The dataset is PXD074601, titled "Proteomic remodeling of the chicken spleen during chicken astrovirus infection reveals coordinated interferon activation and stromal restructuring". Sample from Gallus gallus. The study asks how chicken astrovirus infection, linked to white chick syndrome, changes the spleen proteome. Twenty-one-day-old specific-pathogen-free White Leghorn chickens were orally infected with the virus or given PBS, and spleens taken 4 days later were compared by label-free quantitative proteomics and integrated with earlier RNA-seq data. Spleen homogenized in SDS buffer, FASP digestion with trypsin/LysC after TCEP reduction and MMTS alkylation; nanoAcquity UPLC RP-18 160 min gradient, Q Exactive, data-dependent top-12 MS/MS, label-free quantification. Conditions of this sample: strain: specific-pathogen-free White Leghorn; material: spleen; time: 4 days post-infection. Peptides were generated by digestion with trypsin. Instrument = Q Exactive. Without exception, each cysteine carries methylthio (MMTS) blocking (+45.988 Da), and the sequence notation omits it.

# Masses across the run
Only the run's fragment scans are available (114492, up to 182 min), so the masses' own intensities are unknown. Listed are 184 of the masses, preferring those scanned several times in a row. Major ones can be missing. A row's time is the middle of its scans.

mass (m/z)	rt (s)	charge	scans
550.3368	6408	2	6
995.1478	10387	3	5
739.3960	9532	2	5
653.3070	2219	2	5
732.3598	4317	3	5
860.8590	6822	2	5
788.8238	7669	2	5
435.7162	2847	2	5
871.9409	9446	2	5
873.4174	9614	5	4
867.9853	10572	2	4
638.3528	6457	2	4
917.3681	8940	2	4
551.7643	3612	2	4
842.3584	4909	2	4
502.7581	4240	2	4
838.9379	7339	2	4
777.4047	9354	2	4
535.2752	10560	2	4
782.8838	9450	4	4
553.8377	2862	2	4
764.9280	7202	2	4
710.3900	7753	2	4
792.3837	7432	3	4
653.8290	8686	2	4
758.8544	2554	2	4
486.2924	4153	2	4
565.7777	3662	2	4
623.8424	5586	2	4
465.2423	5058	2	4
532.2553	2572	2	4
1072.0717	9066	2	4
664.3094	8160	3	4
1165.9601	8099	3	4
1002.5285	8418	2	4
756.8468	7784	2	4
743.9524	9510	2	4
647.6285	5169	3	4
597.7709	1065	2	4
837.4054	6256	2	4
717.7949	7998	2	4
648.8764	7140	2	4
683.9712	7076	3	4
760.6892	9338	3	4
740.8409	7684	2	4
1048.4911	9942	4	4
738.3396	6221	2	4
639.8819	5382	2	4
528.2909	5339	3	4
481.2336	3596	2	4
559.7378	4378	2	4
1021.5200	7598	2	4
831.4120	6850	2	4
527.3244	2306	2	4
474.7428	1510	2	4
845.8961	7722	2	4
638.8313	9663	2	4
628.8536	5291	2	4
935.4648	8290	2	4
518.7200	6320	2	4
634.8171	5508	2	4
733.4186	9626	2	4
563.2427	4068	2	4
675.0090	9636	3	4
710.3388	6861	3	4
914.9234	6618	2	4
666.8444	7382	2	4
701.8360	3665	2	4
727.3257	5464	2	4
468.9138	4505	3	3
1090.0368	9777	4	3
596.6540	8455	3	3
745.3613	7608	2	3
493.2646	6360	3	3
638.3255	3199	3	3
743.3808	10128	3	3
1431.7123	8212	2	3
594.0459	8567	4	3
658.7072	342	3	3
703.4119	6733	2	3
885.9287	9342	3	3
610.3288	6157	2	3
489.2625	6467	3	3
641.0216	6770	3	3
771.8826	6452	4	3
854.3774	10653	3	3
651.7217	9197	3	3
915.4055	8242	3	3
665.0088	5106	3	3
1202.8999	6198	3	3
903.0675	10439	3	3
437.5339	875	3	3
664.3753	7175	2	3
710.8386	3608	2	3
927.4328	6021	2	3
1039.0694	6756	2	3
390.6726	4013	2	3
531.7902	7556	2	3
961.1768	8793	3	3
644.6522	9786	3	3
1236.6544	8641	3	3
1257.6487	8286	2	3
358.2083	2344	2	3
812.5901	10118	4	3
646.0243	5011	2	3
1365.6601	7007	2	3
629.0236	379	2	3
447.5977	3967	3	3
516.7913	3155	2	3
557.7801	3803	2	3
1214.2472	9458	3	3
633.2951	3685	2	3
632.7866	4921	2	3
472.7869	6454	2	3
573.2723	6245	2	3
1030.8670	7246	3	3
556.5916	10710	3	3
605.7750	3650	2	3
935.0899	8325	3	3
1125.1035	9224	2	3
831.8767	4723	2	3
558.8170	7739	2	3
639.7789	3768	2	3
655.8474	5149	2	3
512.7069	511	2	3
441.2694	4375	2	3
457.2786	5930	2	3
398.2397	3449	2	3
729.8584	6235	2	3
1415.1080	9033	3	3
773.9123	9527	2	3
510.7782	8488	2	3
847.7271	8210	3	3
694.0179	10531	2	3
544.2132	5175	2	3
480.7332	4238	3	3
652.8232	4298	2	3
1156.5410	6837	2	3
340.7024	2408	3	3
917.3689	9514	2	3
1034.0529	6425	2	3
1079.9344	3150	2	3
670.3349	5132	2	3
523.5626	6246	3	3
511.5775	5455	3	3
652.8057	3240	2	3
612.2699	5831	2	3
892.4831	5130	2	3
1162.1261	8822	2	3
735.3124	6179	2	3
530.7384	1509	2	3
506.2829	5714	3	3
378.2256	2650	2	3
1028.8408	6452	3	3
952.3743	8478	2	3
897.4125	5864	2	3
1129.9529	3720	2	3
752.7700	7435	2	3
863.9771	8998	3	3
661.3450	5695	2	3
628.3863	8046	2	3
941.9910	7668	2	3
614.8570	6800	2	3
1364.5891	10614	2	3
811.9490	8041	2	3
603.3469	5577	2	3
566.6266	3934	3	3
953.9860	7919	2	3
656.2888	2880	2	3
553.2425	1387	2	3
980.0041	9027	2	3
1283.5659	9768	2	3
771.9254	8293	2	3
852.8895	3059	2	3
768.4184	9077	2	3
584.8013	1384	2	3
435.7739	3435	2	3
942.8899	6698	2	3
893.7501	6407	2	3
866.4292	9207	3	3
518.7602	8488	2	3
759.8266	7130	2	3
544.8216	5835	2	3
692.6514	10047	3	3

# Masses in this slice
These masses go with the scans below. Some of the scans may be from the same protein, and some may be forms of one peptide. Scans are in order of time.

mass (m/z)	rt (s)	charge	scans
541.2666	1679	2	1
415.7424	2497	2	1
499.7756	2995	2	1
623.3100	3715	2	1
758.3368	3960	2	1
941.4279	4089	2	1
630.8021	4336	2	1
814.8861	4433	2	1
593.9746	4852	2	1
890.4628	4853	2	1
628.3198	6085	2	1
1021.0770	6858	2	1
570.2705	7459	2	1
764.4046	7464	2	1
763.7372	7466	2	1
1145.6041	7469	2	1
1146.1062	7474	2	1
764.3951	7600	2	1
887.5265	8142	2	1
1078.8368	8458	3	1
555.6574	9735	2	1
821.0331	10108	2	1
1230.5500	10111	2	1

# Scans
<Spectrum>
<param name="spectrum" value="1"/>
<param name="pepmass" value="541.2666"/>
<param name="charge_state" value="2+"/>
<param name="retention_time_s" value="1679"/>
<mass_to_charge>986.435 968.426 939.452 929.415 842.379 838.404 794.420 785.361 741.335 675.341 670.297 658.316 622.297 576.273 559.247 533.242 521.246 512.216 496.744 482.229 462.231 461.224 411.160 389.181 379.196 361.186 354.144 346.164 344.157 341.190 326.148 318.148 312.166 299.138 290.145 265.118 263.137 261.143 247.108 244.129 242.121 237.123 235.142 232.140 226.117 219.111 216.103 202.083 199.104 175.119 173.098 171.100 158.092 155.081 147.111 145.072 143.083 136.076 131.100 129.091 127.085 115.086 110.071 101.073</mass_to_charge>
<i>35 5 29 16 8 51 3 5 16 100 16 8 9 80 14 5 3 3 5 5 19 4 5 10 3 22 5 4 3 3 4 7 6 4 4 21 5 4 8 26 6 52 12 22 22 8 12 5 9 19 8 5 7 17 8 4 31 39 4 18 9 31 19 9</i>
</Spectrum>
Assignment: AATYVNTEGR
Match confidence: confident
Could also be: none found
Fragment assignments: 175.119 -> y1; 232.140 -> y2; 361.186 -> y3; 462.231 -> y4; 576.273 -> y5; 675.341 -> y6; 838.404 -> y7; 939.452 -> y8; 143.083 -> b2; 244.129 -> b3; 158.092 -> y1-NH3; 344.157 -> y3-NH3; 559.247 -> y5-NH3; 658.316 -> y6-NH3; 461.224 -> y8-H2O++; 496.744 -> y9-H2O++; 226.117 -> b3-H2O; 389.181 -> b4-H2O; 115.086 -> a2; 235.142 -> internal YV-CO; 237.123 -> internal TY-CO; 247.108 -> internal TY-H2O; 263.137 -> internal YV; 265.118 -> internal TY; 136.076 -> immonium Y

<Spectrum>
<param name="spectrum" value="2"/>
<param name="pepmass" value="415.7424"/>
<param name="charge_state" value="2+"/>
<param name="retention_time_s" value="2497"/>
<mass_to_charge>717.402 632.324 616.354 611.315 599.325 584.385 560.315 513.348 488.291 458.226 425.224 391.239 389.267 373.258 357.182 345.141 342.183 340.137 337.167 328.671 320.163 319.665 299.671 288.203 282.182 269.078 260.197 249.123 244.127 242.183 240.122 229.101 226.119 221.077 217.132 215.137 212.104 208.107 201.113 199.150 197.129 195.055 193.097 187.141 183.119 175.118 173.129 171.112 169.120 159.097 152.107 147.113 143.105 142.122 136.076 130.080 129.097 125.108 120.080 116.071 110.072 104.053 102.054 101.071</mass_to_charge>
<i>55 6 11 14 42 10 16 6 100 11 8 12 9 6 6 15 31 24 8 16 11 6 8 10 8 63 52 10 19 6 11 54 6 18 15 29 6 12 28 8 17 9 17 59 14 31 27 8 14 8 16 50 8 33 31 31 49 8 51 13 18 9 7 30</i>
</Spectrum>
Assignment: LTQPMIK
Match confidence: confident
Could also be: none found
Fragment assignments: 147.113 -> y1; 260.197 -> y2; 391.239 -> y3; 488.291 -> y4; 616.354 -> y5; 717.402 -> y6; 215.137 -> b2; 599.325 -> y5-NH3; 197.129 -> b2-H2O; 187.141 -> a2; 342.183 -> internal PMI; 101.071 -> immonium Q; 104.053 -> immonium M

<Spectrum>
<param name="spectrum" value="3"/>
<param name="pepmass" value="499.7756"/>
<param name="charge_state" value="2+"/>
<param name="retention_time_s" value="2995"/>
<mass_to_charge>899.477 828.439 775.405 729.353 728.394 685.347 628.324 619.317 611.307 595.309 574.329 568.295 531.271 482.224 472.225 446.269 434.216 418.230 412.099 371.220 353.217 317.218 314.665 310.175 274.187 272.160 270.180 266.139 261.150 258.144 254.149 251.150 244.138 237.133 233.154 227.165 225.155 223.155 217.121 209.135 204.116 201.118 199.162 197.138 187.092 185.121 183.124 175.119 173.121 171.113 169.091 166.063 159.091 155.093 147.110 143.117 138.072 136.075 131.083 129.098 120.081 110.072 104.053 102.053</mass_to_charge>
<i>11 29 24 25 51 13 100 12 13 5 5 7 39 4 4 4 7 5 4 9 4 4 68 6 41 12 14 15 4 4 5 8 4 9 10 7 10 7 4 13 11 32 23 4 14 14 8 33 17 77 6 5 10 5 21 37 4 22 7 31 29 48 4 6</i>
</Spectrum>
Assignment: VAVTPPGMAR
Match confidence: confident
Could also be: none found
Fragment assignments: 175.119 -> y1; 434.216 -> y4; 531.271 -> y5; 266.139 -> y5++; 628.324 -> y6; 314.665 -> y6++; 828.439 -> y8; 899.477 -> y9; 171.113 -> b2; 270.180 -> b3; 353.217 -> b4-H2O; 143.117 -> a2; 254.149 -> internal AVT-H2O; 272.160 -> internal AVT; 104.053 -> immonium M

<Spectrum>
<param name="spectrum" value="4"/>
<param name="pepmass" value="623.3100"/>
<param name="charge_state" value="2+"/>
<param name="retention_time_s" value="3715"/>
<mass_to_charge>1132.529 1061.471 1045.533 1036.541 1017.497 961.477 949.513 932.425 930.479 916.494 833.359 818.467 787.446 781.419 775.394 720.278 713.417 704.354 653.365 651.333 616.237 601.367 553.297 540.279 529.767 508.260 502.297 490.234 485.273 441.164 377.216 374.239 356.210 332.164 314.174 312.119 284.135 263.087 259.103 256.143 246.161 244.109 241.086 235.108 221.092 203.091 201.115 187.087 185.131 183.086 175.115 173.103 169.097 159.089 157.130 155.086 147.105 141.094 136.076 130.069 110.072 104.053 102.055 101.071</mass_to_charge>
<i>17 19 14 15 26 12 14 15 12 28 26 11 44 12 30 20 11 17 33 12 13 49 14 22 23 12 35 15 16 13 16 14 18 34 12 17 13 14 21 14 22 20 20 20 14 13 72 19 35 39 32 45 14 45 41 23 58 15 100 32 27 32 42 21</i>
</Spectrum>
Assignment: EAEEWVQQVK
Match confidence: confident
Could also be: none found
Fragment assignments: 374.239 -> y3; 502.297 -> y4; 601.367 -> y5; 787.446 -> y6; 916.494 -> y7; 1045.533 -> y8; 485.273 -> y4-NH3; 312.119 -> b3-H2O; 441.164 -> b4-H2O; 102.055 -> a1; 101.071 -> immonium Q; 159.089 -> immonium W

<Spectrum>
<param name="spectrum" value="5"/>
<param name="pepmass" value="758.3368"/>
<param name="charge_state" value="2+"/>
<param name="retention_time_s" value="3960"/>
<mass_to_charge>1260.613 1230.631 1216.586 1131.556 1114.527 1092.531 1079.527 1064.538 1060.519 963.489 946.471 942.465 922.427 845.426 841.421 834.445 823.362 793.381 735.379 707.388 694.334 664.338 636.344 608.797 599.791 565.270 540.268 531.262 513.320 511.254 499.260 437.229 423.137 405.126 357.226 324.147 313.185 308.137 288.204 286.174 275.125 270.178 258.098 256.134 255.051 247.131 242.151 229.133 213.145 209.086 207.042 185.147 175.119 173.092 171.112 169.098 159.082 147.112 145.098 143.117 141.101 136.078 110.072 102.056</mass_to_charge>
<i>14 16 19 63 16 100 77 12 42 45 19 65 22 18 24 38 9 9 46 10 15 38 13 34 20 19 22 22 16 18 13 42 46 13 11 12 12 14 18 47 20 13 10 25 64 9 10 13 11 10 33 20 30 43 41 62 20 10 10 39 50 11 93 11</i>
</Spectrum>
Assignment: AVVEGAHAVEEPASC selected as M+1
Match confidence: confident
Could also be: none found
Fragment assignments: 255.051 -> y2; 423.137 -> y4; 171.112 -> b2; 270.178 -> b3; 664.338 -> b7; 735.379 -> b8; 834.445 -> b9; 963.489 -> b10; 1092.531 -> b11; 1260.613 -> b13; 405.126 -> y4-H2O; 143.117 -> a2; 636.344 -> a7; 1064.538 -> a11; 102.056 -> immonium E; 110.072 -> immonium H

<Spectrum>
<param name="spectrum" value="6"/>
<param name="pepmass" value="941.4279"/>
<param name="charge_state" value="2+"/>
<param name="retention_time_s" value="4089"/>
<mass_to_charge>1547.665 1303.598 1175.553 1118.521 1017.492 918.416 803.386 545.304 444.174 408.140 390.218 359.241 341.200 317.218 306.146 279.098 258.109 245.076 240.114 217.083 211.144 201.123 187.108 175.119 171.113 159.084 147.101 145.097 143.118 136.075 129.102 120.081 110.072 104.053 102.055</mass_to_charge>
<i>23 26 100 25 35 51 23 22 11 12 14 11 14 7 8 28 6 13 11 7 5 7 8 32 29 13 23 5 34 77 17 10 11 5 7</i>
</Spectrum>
Assignment: AVYDEQGTVDEEGEALR selected as M+1
Match confidence: confident
Could also be: none found
Fragment assignments: 175.119 -> y1; 359.241 -> y3; 545.304 -> y5; 803.386 -> y7; 918.416 -> y8; 1017.492 -> y9; 1118.521 -> y10; 1175.553 -> y11; 1303.598 -> y12; 1547.665 -> y14; 171.113 -> b2; 143.118 -> a2; 201.123 -> internal TV; 217.083 -> internal DE-CO; 245.076 -> internal DE; 258.109 -> internal EQ; 279.098 -> internal YD; 408.140 -> internal YDE; 102.055 -> immonium E; 136.075 -> immonium Y

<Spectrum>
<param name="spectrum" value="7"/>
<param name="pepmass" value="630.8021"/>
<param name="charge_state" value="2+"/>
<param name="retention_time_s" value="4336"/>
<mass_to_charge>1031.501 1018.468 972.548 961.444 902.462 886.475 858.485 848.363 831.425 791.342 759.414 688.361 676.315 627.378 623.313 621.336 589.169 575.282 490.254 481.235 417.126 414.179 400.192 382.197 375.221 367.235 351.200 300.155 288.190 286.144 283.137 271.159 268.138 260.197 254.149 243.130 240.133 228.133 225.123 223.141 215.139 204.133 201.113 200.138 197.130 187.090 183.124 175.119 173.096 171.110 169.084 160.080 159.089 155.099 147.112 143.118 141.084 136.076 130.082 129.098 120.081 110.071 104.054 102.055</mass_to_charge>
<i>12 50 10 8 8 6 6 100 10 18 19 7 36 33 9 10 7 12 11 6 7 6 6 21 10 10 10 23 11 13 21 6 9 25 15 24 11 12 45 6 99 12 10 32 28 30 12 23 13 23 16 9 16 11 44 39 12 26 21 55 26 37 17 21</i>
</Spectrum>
Assignment: ELGLGDGEDDLK
Match confidence: confident
Could also be: none found
Fragment assignments: 147.112 -> y1; 260.197 -> y2; 375.221 -> y3; 490.254 -> y4; 676.315 -> y6; 791.342 -> y7; 848.363 -> y8; 961.444 -> y9; 1018.468 -> y10; 243.130 -> b2; 300.155 -> b3; 225.123 -> b2-H2O; 102.055 -> a1; 215.139 -> a2; 228.133 -> internal GLG; 417.126 -> internal DGED

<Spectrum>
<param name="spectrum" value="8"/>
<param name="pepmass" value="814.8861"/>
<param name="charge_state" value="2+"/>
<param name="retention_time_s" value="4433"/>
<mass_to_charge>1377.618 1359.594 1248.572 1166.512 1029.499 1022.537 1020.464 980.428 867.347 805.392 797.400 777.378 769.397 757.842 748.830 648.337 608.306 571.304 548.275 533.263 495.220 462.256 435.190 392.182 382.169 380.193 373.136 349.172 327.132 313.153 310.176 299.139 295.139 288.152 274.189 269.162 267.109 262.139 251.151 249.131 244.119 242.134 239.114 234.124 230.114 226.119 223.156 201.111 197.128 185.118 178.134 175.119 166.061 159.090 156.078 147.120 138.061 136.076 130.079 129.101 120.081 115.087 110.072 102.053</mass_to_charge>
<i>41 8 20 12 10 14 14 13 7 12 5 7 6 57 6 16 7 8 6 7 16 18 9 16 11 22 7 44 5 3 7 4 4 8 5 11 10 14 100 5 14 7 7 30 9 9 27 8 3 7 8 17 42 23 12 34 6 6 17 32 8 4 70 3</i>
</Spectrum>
Assignment: LHEDINEEWISDK selected as M+1
Match confidence: confident
Could also be: none found
Fragment assignments: 262.139 -> y2; 349.172 -> y3; 462.256 -> y4; 648.337 -> y5; 777.378 -> y6; 1020.464 -> y8; 1248.572 -> y10; 1377.618 -> y11; 757.842 -> y12++; 251.151 -> b2; 380.193 -> b3; 495.220 -> b4; 608.306 -> b5; 980.428 -> b8; 1166.512 -> b9; 129.101 -> y1-H2O; 748.830 -> y12-H2O++; 223.156 -> a2; 239.114 -> internal HE-CO; 267.109 -> internal HE; 373.136 -> internal NEE; 102.053 -> immonium E; 110.072 -> immonium H; 159.090 -> immonium W

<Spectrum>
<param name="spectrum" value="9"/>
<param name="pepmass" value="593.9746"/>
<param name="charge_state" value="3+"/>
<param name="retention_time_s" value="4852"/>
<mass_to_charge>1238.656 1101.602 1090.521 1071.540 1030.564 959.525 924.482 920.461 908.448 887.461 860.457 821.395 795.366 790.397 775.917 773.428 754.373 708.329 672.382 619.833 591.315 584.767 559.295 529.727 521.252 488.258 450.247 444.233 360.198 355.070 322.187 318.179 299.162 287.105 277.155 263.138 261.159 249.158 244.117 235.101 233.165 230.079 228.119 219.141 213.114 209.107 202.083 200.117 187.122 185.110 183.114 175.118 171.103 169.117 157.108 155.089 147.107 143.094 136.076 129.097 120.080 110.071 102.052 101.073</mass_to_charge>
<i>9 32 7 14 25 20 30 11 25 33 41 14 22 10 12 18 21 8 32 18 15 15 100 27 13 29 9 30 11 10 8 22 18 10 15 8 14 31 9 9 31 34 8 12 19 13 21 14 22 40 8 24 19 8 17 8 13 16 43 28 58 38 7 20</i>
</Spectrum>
Assignment: NDGAAIHAAVSTIAQNAR
Match confidence: confident
Could also be: none found
Fragment assignments: 175.118 -> y1; 360.198 -> y3; 488.258 -> y4; 559.295 -> y5; 672.382 -> y6; 773.428 -> y7; 860.457 -> y8; 959.525 -> y9; 1030.564 -> y10; 1101.602 -> y11; 1238.656 -> y12; 619.833 -> y12++; 775.917 -> y16++; 230.079 -> b2; 821.395 -> b9; 920.461 -> b10; 157.108 -> y1-H2O; 1090.521 -> b12-H2O; 202.083 -> a2; 322.187 -> internal AIH; 110.071 -> immonium H

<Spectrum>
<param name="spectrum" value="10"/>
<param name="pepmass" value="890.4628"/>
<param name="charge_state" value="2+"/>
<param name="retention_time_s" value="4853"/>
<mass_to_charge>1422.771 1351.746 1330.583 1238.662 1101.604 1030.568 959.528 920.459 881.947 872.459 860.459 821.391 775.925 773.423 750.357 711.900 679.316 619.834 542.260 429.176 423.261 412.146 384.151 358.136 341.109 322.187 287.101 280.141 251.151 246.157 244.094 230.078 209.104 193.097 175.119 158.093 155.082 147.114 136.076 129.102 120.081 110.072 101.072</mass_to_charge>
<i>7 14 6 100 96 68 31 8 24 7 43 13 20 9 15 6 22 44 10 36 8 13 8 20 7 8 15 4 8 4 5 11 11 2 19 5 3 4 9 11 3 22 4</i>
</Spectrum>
The same neutral mass as scan 9, in a different charge state and at about the same time. Recurring here: that scan's y7, y8, y9, y10, y11, y12, y12++ and y16++.
Assignment: NDGAAIHAAVSTIAQNAR
Match confidence: confident
Could also be: none found
Fragment assignments: 175.119 -> y1; 246.157 -> y2; 773.423 -> y7; 860.459 -> y8; 959.528 -> y9; 1030.568 -> y10; 1101.604 -> y11; 1238.662 -> y12; 619.834 -> y12++; 1351.746 -> y13; 1422.771 -> y14; 711.900 -> y14++; 775.925 -> y16++; 230.078 -> b2; 287.101 -> b3; 358.136 -> b4; 429.176 -> b5; 542.260 -> b6; 679.316 -> b7; 750.357 -> b8; 821.391 -> b9; 920.459 -> b10; 158.093 -> y1-NH3; 341.109 -> b4-NH3; 412.146 -> b5-NH3; 881.947 -> parent-NH3++; 209.104 -> internal HA; 244.094 -> internal DGA; 251.151 -> internal IH; 280.141 -> internal HAA; 322.187 -> internal AIH; 101.072 -> immonium Q; 110.072 -> immonium H

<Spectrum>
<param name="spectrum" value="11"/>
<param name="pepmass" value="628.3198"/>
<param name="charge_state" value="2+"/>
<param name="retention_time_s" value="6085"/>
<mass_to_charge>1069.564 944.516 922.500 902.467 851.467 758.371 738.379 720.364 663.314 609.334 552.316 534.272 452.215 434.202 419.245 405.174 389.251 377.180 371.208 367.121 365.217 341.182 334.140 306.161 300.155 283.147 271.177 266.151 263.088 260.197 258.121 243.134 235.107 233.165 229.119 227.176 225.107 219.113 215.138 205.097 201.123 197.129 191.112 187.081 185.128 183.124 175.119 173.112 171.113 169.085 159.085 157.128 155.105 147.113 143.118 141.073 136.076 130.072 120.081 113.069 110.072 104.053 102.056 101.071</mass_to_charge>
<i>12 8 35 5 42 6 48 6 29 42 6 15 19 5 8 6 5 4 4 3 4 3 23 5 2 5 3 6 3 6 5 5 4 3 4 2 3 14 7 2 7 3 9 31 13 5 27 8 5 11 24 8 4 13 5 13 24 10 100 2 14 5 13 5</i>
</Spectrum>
Assignment: GEFALEGYTIR
Match confidence: confident
Could also be: none found
Fragment assignments: 175.119 -> y1; 389.251 -> y3; 552.316 -> y4; 609.334 -> y5; 738.379 -> y6; 851.467 -> y7; 922.500 -> y8; 1069.564 -> y9; 334.140 -> b3; 405.174 -> b4; 271.177 -> y2-NH3; 720.364 -> y6-H2O; 377.180 -> a4; 185.128 -> internal AL; 197.129 -> internal TI-H2O; 215.138 -> internal TI; 219.113 -> internal FA; 243.134 -> internal LE; 300.155 -> internal LEG; 102.056 -> immonium E; 120.081 -> immonium F; 136.076 -> immonium Y

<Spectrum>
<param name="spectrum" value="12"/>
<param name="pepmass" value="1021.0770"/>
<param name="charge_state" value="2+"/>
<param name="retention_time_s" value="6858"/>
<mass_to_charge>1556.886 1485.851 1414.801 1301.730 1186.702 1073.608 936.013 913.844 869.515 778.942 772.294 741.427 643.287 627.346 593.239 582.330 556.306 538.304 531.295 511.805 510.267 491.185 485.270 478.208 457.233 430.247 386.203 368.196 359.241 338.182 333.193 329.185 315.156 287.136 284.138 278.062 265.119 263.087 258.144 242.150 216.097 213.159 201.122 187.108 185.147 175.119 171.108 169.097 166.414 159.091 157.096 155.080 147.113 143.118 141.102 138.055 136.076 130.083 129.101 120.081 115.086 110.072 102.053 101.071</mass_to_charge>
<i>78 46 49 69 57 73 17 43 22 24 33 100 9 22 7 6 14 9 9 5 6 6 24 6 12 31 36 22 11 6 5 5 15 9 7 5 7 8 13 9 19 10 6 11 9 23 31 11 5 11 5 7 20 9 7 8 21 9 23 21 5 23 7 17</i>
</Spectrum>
Assignment: VASQVAALDLGFKPGVEAIR
Match confidence: confident
Could also be: none found
Fragment assignments: 175.119 -> y1; 359.241 -> y3; 741.427 -> y7; 869.515 -> y8; 1073.608 -> y10; 1186.702 -> y11; 1301.730 -> y12; 1414.801 -> y13; 1485.851 -> y14; 1556.886 -> y15; 778.942 -> y15++; 936.013 -> y18++; 258.144 -> b3; 386.203 -> b4; 485.270 -> b5; 556.306 -> b6; 627.346 -> b7; 368.196 -> b4-H2O; 538.304 -> b6-H2O; 143.118 -> a2; 129.101 -> internal GV-CO; 155.080 -> internal PG; 157.096 -> internal GV; 216.097 -> internal SQ; 242.150 -> internal VAA; 287.136 -> internal ASQ; 333.193 -> internal GFK; 430.247 -> internal GFKP; 101.071 -> immonium Q; 120.081 -> immonium F

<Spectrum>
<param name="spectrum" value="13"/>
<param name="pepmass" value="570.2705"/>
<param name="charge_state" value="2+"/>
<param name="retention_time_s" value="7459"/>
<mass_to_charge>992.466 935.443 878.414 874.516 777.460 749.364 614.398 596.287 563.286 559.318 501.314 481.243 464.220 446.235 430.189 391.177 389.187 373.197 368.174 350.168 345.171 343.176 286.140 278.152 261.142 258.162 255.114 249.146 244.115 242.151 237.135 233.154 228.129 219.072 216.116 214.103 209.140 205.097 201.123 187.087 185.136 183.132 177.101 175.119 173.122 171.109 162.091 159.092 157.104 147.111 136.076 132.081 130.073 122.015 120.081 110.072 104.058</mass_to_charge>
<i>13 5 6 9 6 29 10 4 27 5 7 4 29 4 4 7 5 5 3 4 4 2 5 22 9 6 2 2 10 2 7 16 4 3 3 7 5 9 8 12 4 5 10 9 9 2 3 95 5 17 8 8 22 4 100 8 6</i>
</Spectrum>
Assignment: FGWWVGEMK
Match confidence: confident
Could also be: none found
Fragment assignments: 147.111 -> y1; 278.152 -> y2; 464.220 -> y4; 563.286 -> y5; 749.364 -> y6; 935.443 -> y7; 992.466 -> y8; 205.097 -> b2; 391.177 -> b3; 389.187 -> y3-H2O; 187.087 -> b2-H2O; 177.101 -> a2; 286.140 -> internal VGE; 343.176 -> internal WVG; 430.189 -> internal GWW; 120.081 -> immonium F; 159.092 -> immonium W
Another precursor seems to contribute: HVMIDCSPYLQVVR (3+, m/z 569.28): 175.119 -> y1; 237.135 -> b2; 368.174 -> b3; 501.314 -> y4; 596.287 -> b5; 614.398 -> y5; 777.460 -> y6; 874.516 -> y7

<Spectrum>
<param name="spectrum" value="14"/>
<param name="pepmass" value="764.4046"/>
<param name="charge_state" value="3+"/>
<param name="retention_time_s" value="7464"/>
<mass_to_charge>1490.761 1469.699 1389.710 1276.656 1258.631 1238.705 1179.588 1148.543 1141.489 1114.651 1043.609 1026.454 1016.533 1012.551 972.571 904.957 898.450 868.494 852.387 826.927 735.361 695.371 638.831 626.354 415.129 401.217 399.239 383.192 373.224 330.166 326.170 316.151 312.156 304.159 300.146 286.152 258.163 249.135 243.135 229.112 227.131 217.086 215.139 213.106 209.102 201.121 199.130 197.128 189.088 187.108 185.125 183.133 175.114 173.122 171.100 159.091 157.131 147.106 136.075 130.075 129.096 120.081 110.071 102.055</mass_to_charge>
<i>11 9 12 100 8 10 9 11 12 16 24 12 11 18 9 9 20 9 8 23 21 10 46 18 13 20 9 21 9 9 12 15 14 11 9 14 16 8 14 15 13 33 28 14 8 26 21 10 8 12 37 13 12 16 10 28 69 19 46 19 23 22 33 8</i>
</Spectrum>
Assignment: AISEVADLTLPYENLDEIRK selected as M+2
Match confidence: fairly confident
Could also be: none found
Fragment assignments: 1016.533 -> y8; 1179.588 -> y9; 1276.656 -> y10; 638.831 -> y10++; 1389.710 -> y11; 695.371 -> y11++; 1490.761 -> y12; 1258.631 -> y10-H2O; 383.192 -> b4-H2O; 157.131 -> a2; 312.156 -> internal ISE-H2O; 316.151 -> internal SEV; 330.166 -> internal ISE; 102.055 -> immonium E; 136.075 -> immonium Y

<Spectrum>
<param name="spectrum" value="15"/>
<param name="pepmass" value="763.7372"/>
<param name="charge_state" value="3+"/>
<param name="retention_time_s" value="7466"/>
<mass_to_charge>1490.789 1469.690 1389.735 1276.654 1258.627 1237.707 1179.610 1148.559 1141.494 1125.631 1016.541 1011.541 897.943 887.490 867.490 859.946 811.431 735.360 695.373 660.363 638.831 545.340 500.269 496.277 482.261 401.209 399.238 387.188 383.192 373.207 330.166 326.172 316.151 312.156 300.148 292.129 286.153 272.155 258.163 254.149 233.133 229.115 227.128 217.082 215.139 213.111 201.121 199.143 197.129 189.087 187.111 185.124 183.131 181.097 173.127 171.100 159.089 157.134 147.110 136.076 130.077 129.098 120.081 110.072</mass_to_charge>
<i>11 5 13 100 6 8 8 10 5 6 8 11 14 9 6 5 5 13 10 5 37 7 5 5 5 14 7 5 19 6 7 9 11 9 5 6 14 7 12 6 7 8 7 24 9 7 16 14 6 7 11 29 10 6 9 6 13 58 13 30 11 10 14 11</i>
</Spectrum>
Assignment: AISEVADLTLPYENLDEIRK
Match confidence: confident
Could also be: none found
Fragment assignments: 147.110 -> y1; 545.340 -> y4; 660.363 -> y5; 887.490 -> y7; 1016.541 -> y8; 1179.610 -> y9; 1276.654 -> y10; 638.831 -> y10++; 1389.735 -> y11; 695.373 -> y11++; 1490.789 -> y12; 859.946 -> y14++; 401.209 -> b4; 500.269 -> b5; 1258.627 -> y10-H2O; 254.149 -> b3-H2O; 383.192 -> b4-H2O; 482.261 -> b5-H2O; 157.134 -> a2; 373.207 -> a4; 173.127 -> internal IS-CO; 189.087 -> internal SE-CO; 197.129 -> internal LT-H2O; 201.121 -> internal IS; 215.139 -> internal LT; 217.082 -> internal SE; 312.156 -> internal ISE-H2O; 316.151 -> internal SEV; 330.166 -> internal ISE; 387.188 -> internal SEVA; 399.238 -> internal EIR; 136.076 -> immonium Y

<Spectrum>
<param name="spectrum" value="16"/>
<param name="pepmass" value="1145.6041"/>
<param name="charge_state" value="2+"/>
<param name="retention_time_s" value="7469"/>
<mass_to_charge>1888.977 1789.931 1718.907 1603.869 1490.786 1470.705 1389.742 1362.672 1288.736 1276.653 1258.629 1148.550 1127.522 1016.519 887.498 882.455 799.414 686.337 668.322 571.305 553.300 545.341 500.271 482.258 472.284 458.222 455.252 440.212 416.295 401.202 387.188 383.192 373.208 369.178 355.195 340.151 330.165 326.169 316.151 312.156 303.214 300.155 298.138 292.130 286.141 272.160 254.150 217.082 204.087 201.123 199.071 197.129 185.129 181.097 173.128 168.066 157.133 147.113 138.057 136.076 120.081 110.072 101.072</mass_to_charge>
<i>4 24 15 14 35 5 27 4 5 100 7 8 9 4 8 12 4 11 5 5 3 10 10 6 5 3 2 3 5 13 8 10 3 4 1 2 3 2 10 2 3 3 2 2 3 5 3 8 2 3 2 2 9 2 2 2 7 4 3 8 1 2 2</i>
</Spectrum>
Assignment: AISEVADLTLPYENLDEIRK selected as M+1
Match confidence: confident
Could also be: none found
Fragment assignments: 147.113 -> y1; 303.214 -> y2; 416.295 -> y3; 545.341 -> y4; 887.498 -> y7; 1276.653 -> y10; 1389.742 -> y11; 1490.786 -> y12; 1603.869 -> y13; 1718.907 -> y14; 1789.931 -> y15; 1888.977 -> y16; 185.129 -> b2; 272.160 -> b3; 401.202 -> b4; 500.271 -> b5; 571.305 -> b6; 686.337 -> b7; 799.414 -> b8; 1258.629 -> y10-H2O; 254.150 -> b3-H2O; 383.192 -> b4-H2O; 482.258 -> b5-H2O; 553.300 -> b6-H2O; 668.322 -> b7-H2O; 882.455 -> b9-H2O; 157.133 -> a2; 373.208 -> a4; 173.128 -> internal IS-CO; 199.071 -> internal SE-H2O; 201.123 -> internal IS; 217.082 -> internal SE; 286.141 -> internal VAD; 298.138 -> internal SEV-H2O; 300.155 -> internal EVA; 312.156 -> internal ISE-H2O; 316.151 -> internal SEV; 330.165 -> internal ISE; 387.188 -> internal SEVA; 136.076 -> immonium Y

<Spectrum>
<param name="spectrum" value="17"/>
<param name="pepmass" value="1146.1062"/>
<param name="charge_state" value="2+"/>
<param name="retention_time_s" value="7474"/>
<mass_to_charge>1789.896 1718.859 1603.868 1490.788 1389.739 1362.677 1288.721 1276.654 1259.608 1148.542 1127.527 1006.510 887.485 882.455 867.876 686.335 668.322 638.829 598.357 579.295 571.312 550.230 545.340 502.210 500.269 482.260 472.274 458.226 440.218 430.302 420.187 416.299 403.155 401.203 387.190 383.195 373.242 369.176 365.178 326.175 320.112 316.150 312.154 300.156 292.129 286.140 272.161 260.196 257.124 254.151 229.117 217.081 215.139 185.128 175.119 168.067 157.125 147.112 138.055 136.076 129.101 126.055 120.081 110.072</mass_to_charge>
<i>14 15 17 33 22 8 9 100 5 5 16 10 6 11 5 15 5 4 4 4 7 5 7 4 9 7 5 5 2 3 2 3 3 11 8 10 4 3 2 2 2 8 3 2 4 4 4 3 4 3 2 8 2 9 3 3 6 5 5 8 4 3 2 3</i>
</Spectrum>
Assignment: AISEVADLTLPYENLDEIRK selected as M+2
Match confidence: confident
Could also be: none found
Fragment assignments: 147.112 -> y1; 416.299 -> y3; 545.340 -> y4; 887.485 -> y7; 1276.654 -> y10; 638.829 -> y10++; 1389.739 -> y11; 1490.788 -> y12; 1603.868 -> y13; 185.128 -> b2; 272.161 -> b3; 401.203 -> b4; 500.269 -> b5; 571.312 -> b6; 686.335 -> b7; 129.101 -> y1-H2O; 254.151 -> b3-H2O; 383.195 -> b4-H2O; 482.260 -> b5-H2O; 668.322 -> b7-H2O; 882.455 -> b9-H2O; 472.274 -> a5; 215.139 -> internal LT; 217.081 -> internal SE; 229.117 -> internal EV; 286.140 -> internal VAD; 300.156 -> internal EVA; 316.150 -> internal SEV; 387.190 -> internal SEVA; 136.076 -> immonium Y

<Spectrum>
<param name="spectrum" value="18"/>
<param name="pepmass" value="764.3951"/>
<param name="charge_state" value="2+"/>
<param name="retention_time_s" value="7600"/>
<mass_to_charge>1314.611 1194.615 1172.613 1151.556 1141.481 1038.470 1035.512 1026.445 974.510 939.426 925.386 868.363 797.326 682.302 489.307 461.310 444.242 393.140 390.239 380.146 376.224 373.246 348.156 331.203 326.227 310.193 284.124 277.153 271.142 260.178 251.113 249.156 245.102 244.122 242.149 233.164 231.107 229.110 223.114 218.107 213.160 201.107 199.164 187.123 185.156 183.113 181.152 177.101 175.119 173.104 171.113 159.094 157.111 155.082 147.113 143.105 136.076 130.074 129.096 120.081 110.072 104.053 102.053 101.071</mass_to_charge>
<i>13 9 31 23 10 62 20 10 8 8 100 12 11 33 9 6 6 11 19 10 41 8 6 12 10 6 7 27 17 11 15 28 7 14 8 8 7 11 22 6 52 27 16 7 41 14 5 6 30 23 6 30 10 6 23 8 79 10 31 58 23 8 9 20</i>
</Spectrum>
Assignment: VLYLLGADSGCITR selected as M+1
Match confidence: fairly confident
Could also be: none found
Fragment assignments: 175.119 -> y1; 682.302 -> y6; 797.326 -> y7; 868.363 -> y8; 925.386 -> y9; 1038.470 -> y10; 1151.556 -> y11; 1314.611 -> y12; 213.160 -> b2; 376.224 -> b3; 489.307 -> b4; 461.310 -> a4; 242.149 -> internal LGA; 390.239 -> internal LYL; 136.076 -> immonium Y

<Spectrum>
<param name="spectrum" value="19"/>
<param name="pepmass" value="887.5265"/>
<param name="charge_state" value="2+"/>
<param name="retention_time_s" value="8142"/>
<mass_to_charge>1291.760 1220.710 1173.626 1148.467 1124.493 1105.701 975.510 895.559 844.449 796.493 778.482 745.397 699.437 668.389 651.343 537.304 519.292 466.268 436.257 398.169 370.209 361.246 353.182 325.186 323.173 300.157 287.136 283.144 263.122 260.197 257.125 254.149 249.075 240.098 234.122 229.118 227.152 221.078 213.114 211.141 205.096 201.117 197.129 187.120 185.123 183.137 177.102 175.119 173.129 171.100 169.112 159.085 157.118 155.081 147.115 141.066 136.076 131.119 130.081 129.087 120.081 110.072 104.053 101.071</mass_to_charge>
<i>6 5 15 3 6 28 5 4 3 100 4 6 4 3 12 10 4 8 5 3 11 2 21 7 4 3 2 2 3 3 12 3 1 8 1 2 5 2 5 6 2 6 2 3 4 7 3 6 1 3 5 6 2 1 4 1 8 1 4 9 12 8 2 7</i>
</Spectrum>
Assignment: QQLLADPLVPPQLTIK
Match confidence: confident
Could also be: none found
Fragment assignments: 147.115 -> y1; 260.197 -> y2; 361.246 -> y3; 699.437 -> y6; 796.493 -> y7; 895.559 -> y8; 1105.701 -> y10; 1220.710 -> y11; 1291.760 -> y12; 257.125 -> b2; 370.209 -> b3; 778.482 -> y7-H2O; 240.098 -> b2-NH3; 353.182 -> b3-NH3; 466.268 -> b4-NH3; 537.304 -> b5-NH3; 651.343 -> b6-H2O; 101.071 -> a1; 197.129 -> internal VP; 300.157 -> internal LAD; 323.173 -> internal PPQ; 436.257 -> internal PPQL

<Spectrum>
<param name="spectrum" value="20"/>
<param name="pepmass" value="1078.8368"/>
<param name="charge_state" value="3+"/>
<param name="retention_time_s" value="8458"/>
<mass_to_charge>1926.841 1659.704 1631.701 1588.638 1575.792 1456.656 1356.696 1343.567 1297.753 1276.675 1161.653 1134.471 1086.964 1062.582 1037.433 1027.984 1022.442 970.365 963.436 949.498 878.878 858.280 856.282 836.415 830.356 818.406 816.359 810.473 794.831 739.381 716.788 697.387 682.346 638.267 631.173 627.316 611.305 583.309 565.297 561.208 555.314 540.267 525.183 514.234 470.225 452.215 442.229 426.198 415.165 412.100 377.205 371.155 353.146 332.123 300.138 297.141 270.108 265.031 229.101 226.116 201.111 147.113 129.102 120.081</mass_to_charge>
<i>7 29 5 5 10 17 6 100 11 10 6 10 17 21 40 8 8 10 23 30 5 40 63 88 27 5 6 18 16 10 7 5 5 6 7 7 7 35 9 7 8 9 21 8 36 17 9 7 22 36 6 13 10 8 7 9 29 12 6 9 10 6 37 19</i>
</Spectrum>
Assignment: DCFIIYQGHHGDVGAPMADVILPGAAYTEK
Match confidence: confident
Could also be: none found
Fragment assignments: 147.113 -> y1; 377.205 -> y3; 540.267 -> y4; 611.305 -> y5; 682.346 -> y6; 836.415 -> y8; 949.498 -> y9; 1062.582 -> y10; 1161.653 -> y11; 1276.675 -> y12; 1575.792 -> y15; 265.031 -> b2; 412.100 -> b3; 525.183 -> b4; 638.267 -> b5; 716.788 -> b12++; 794.831 -> b14++; 1659.704 -> b15; 830.356 -> b15++; 878.878 -> b16++; 1037.433 -> b19++; 1086.964 -> b20++; 129.102 -> y1-H2O; 818.406 -> y8-H2O; 1631.701 -> a15; 229.101 -> internal PM; 300.138 -> internal APM; 415.165 -> internal PMAD; 514.234 -> internal PMADV; 627.316 -> internal PMADVI; 120.081 -> immonium F

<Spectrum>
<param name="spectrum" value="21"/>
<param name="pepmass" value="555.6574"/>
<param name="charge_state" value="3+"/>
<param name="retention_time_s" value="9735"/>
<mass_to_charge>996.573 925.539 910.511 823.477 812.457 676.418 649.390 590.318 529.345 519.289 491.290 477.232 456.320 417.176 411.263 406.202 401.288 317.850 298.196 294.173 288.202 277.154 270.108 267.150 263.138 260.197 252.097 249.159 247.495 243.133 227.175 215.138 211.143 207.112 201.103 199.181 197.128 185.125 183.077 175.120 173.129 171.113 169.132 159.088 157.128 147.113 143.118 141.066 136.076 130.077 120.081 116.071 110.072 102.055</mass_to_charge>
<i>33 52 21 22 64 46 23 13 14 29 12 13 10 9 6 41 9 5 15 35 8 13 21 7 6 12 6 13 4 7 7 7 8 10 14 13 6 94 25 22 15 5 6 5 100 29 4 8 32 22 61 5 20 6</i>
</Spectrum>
Assignment: not identified
A peptide near this m/z would explain some peaks: IAIYELLFK (2+, m/z 555.33): 147.113 -> y1; 590.318 -> b5; 649.390 -> y5; 812.457 -> y6; 925.539 -> y7; 996.573 -> y8

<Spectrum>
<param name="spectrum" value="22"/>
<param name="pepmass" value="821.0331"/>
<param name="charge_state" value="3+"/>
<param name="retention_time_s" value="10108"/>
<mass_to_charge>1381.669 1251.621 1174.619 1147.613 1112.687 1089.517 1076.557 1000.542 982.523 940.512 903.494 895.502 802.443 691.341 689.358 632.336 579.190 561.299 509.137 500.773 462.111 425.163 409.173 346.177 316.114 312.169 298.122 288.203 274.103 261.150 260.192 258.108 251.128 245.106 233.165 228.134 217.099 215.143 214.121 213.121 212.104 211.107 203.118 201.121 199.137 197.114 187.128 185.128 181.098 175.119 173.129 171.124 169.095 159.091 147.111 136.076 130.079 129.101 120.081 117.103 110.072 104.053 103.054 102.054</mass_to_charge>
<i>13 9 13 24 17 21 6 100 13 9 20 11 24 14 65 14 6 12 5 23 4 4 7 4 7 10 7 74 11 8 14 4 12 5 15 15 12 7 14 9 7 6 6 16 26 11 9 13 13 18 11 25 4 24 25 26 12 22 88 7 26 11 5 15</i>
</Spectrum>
Assignment: VNCDTLCTEEIFPTIGAGTDLR selected as M+1
Match confidence: confident
Could also be: none found
Fragment assignments: 175.119 -> y1; 288.203 -> y2; 561.299 -> y5; 632.336 -> y6; 689.358 -> y7; 802.443 -> y8; 903.494 -> y9; 1000.542 -> y10; 500.773 -> y10++; 1147.613 -> y11; 214.121 -> b2; 579.190 -> b5; 982.523 -> y10-H2O; 274.103 -> internal GTD; 346.177 -> internal FPT; 509.137 -> internal CTEE; 102.054 -> immonium E; 120.081 -> immonium F

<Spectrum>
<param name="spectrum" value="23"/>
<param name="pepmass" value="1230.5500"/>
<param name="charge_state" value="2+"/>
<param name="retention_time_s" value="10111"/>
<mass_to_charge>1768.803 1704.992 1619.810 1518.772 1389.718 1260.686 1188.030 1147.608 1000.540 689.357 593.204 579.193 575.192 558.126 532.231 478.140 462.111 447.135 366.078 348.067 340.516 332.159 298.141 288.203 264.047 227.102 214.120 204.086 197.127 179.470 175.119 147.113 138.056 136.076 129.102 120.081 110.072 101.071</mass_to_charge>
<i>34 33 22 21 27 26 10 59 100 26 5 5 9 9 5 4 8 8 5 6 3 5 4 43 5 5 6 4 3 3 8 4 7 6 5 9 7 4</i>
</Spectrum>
Assignment: VNCDTLCTEEIFPTIGAGTDLR
Match confidence: confident
Could also be: none found
Fragment assignments: 175.119 -> y1; 288.203 -> y2; 689.357 -> y7; 1000.540 -> y10; 1147.608 -> y11; 1260.686 -> y12; 1389.718 -> y13; 1518.772 -> y14; 1619.810 -> y15; 1768.803 -> y16; 214.120 -> b2; 478.140 -> b4; 579.193 -> b5; 264.047 -> internal NC; 348.067 -> internal CDT-H2O; 366.078 -> internal CDT; 120.081 -> immonium F

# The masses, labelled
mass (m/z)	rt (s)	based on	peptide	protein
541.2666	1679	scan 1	AATYVNTEGR	NDUFS1
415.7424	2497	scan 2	LTQPMIK	NDUFS1
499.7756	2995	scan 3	VAVTPPGMAR	NDUFS1
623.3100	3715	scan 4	EAEEWVQQVK	SKAP2
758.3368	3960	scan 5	AVVEGAHAVEEPASC selected as M+1	NDUFS1
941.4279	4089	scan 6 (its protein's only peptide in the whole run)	AVYDEQGTVDEEGEALR selected as M+1	DNAJC9 (rests on one peptide)
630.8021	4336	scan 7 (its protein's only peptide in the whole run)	ELGLGDGEDDLK	DNAJC9 (rests on one peptide)
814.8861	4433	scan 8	LHEDINEEWISDK selected as M+1	NDUFS1
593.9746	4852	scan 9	NDGAAIHAAVSTIAQNAR	NDUFS1
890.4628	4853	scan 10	NDGAAIHAAVSTIAQNAR	NDUFS1
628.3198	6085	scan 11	GEFALEGYTIR	SKAP2
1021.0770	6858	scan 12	VASQVAALDLGFKPGVEAIR	NDUFS1
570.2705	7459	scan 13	FGWWVGEMK	SKAP2
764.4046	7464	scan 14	AISEVADLTLPYENLDEIRK selected as M+2	NDUFS1
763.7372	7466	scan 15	AISEVADLTLPYENLDEIRK	NDUFS1
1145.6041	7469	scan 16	AISEVADLTLPYENLDEIRK selected as M+1	NDUFS1
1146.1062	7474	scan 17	AISEVADLTLPYENLDEIRK selected as M+2	NDUFS1
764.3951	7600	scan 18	VLYLLGADSGCITR selected as M+1	NDUFS1
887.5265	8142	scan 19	QQLLADPLVPPQLTIK	NDUFS1
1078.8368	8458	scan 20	DCFIIYQGHHGDVGAPMADVILPGAAYTEK	NDUFS1
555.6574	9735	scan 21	unlabelled	-
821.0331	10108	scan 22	VNCDTLCTEEIFPTIGAGTDLR selected as M+1	NDUFS1
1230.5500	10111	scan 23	VNCDTLCTEEIFPTIGAGTDLR	NDUFS1

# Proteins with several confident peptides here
- Scans 1, 2, 3, 5, 8, 9, 10, 12, 14, 15, 16, 17, 18, 19, 20, 22 and 23: 12 peptides of NADH-ubiquinone oxidoreductase 75 kDa subunit, mitochondrial (NDUFS1, A0A8V1AA37). These scans cover residues 335-347, 360-366, 419-440, 542-559, 577-596, 602-615, 621-660, 666-675, 683-702, 735-750 and 771-785 of its 785 residues.
- Scans 4, 11 and 13: 3 peptides of Src kinase-associated phosphoprotein 2 (SKAP2, A0A8V0XDG9). These scans cover residues 154-164, 198-207 and 385-393 of its 410 residues.
- Scans 6 and 7: 2 peptides of DnaJ homolog subfamily C member 9 (DNAJC9, E1C8S9). These scans cover residues 76-92 and 206-217 of its 260 residues.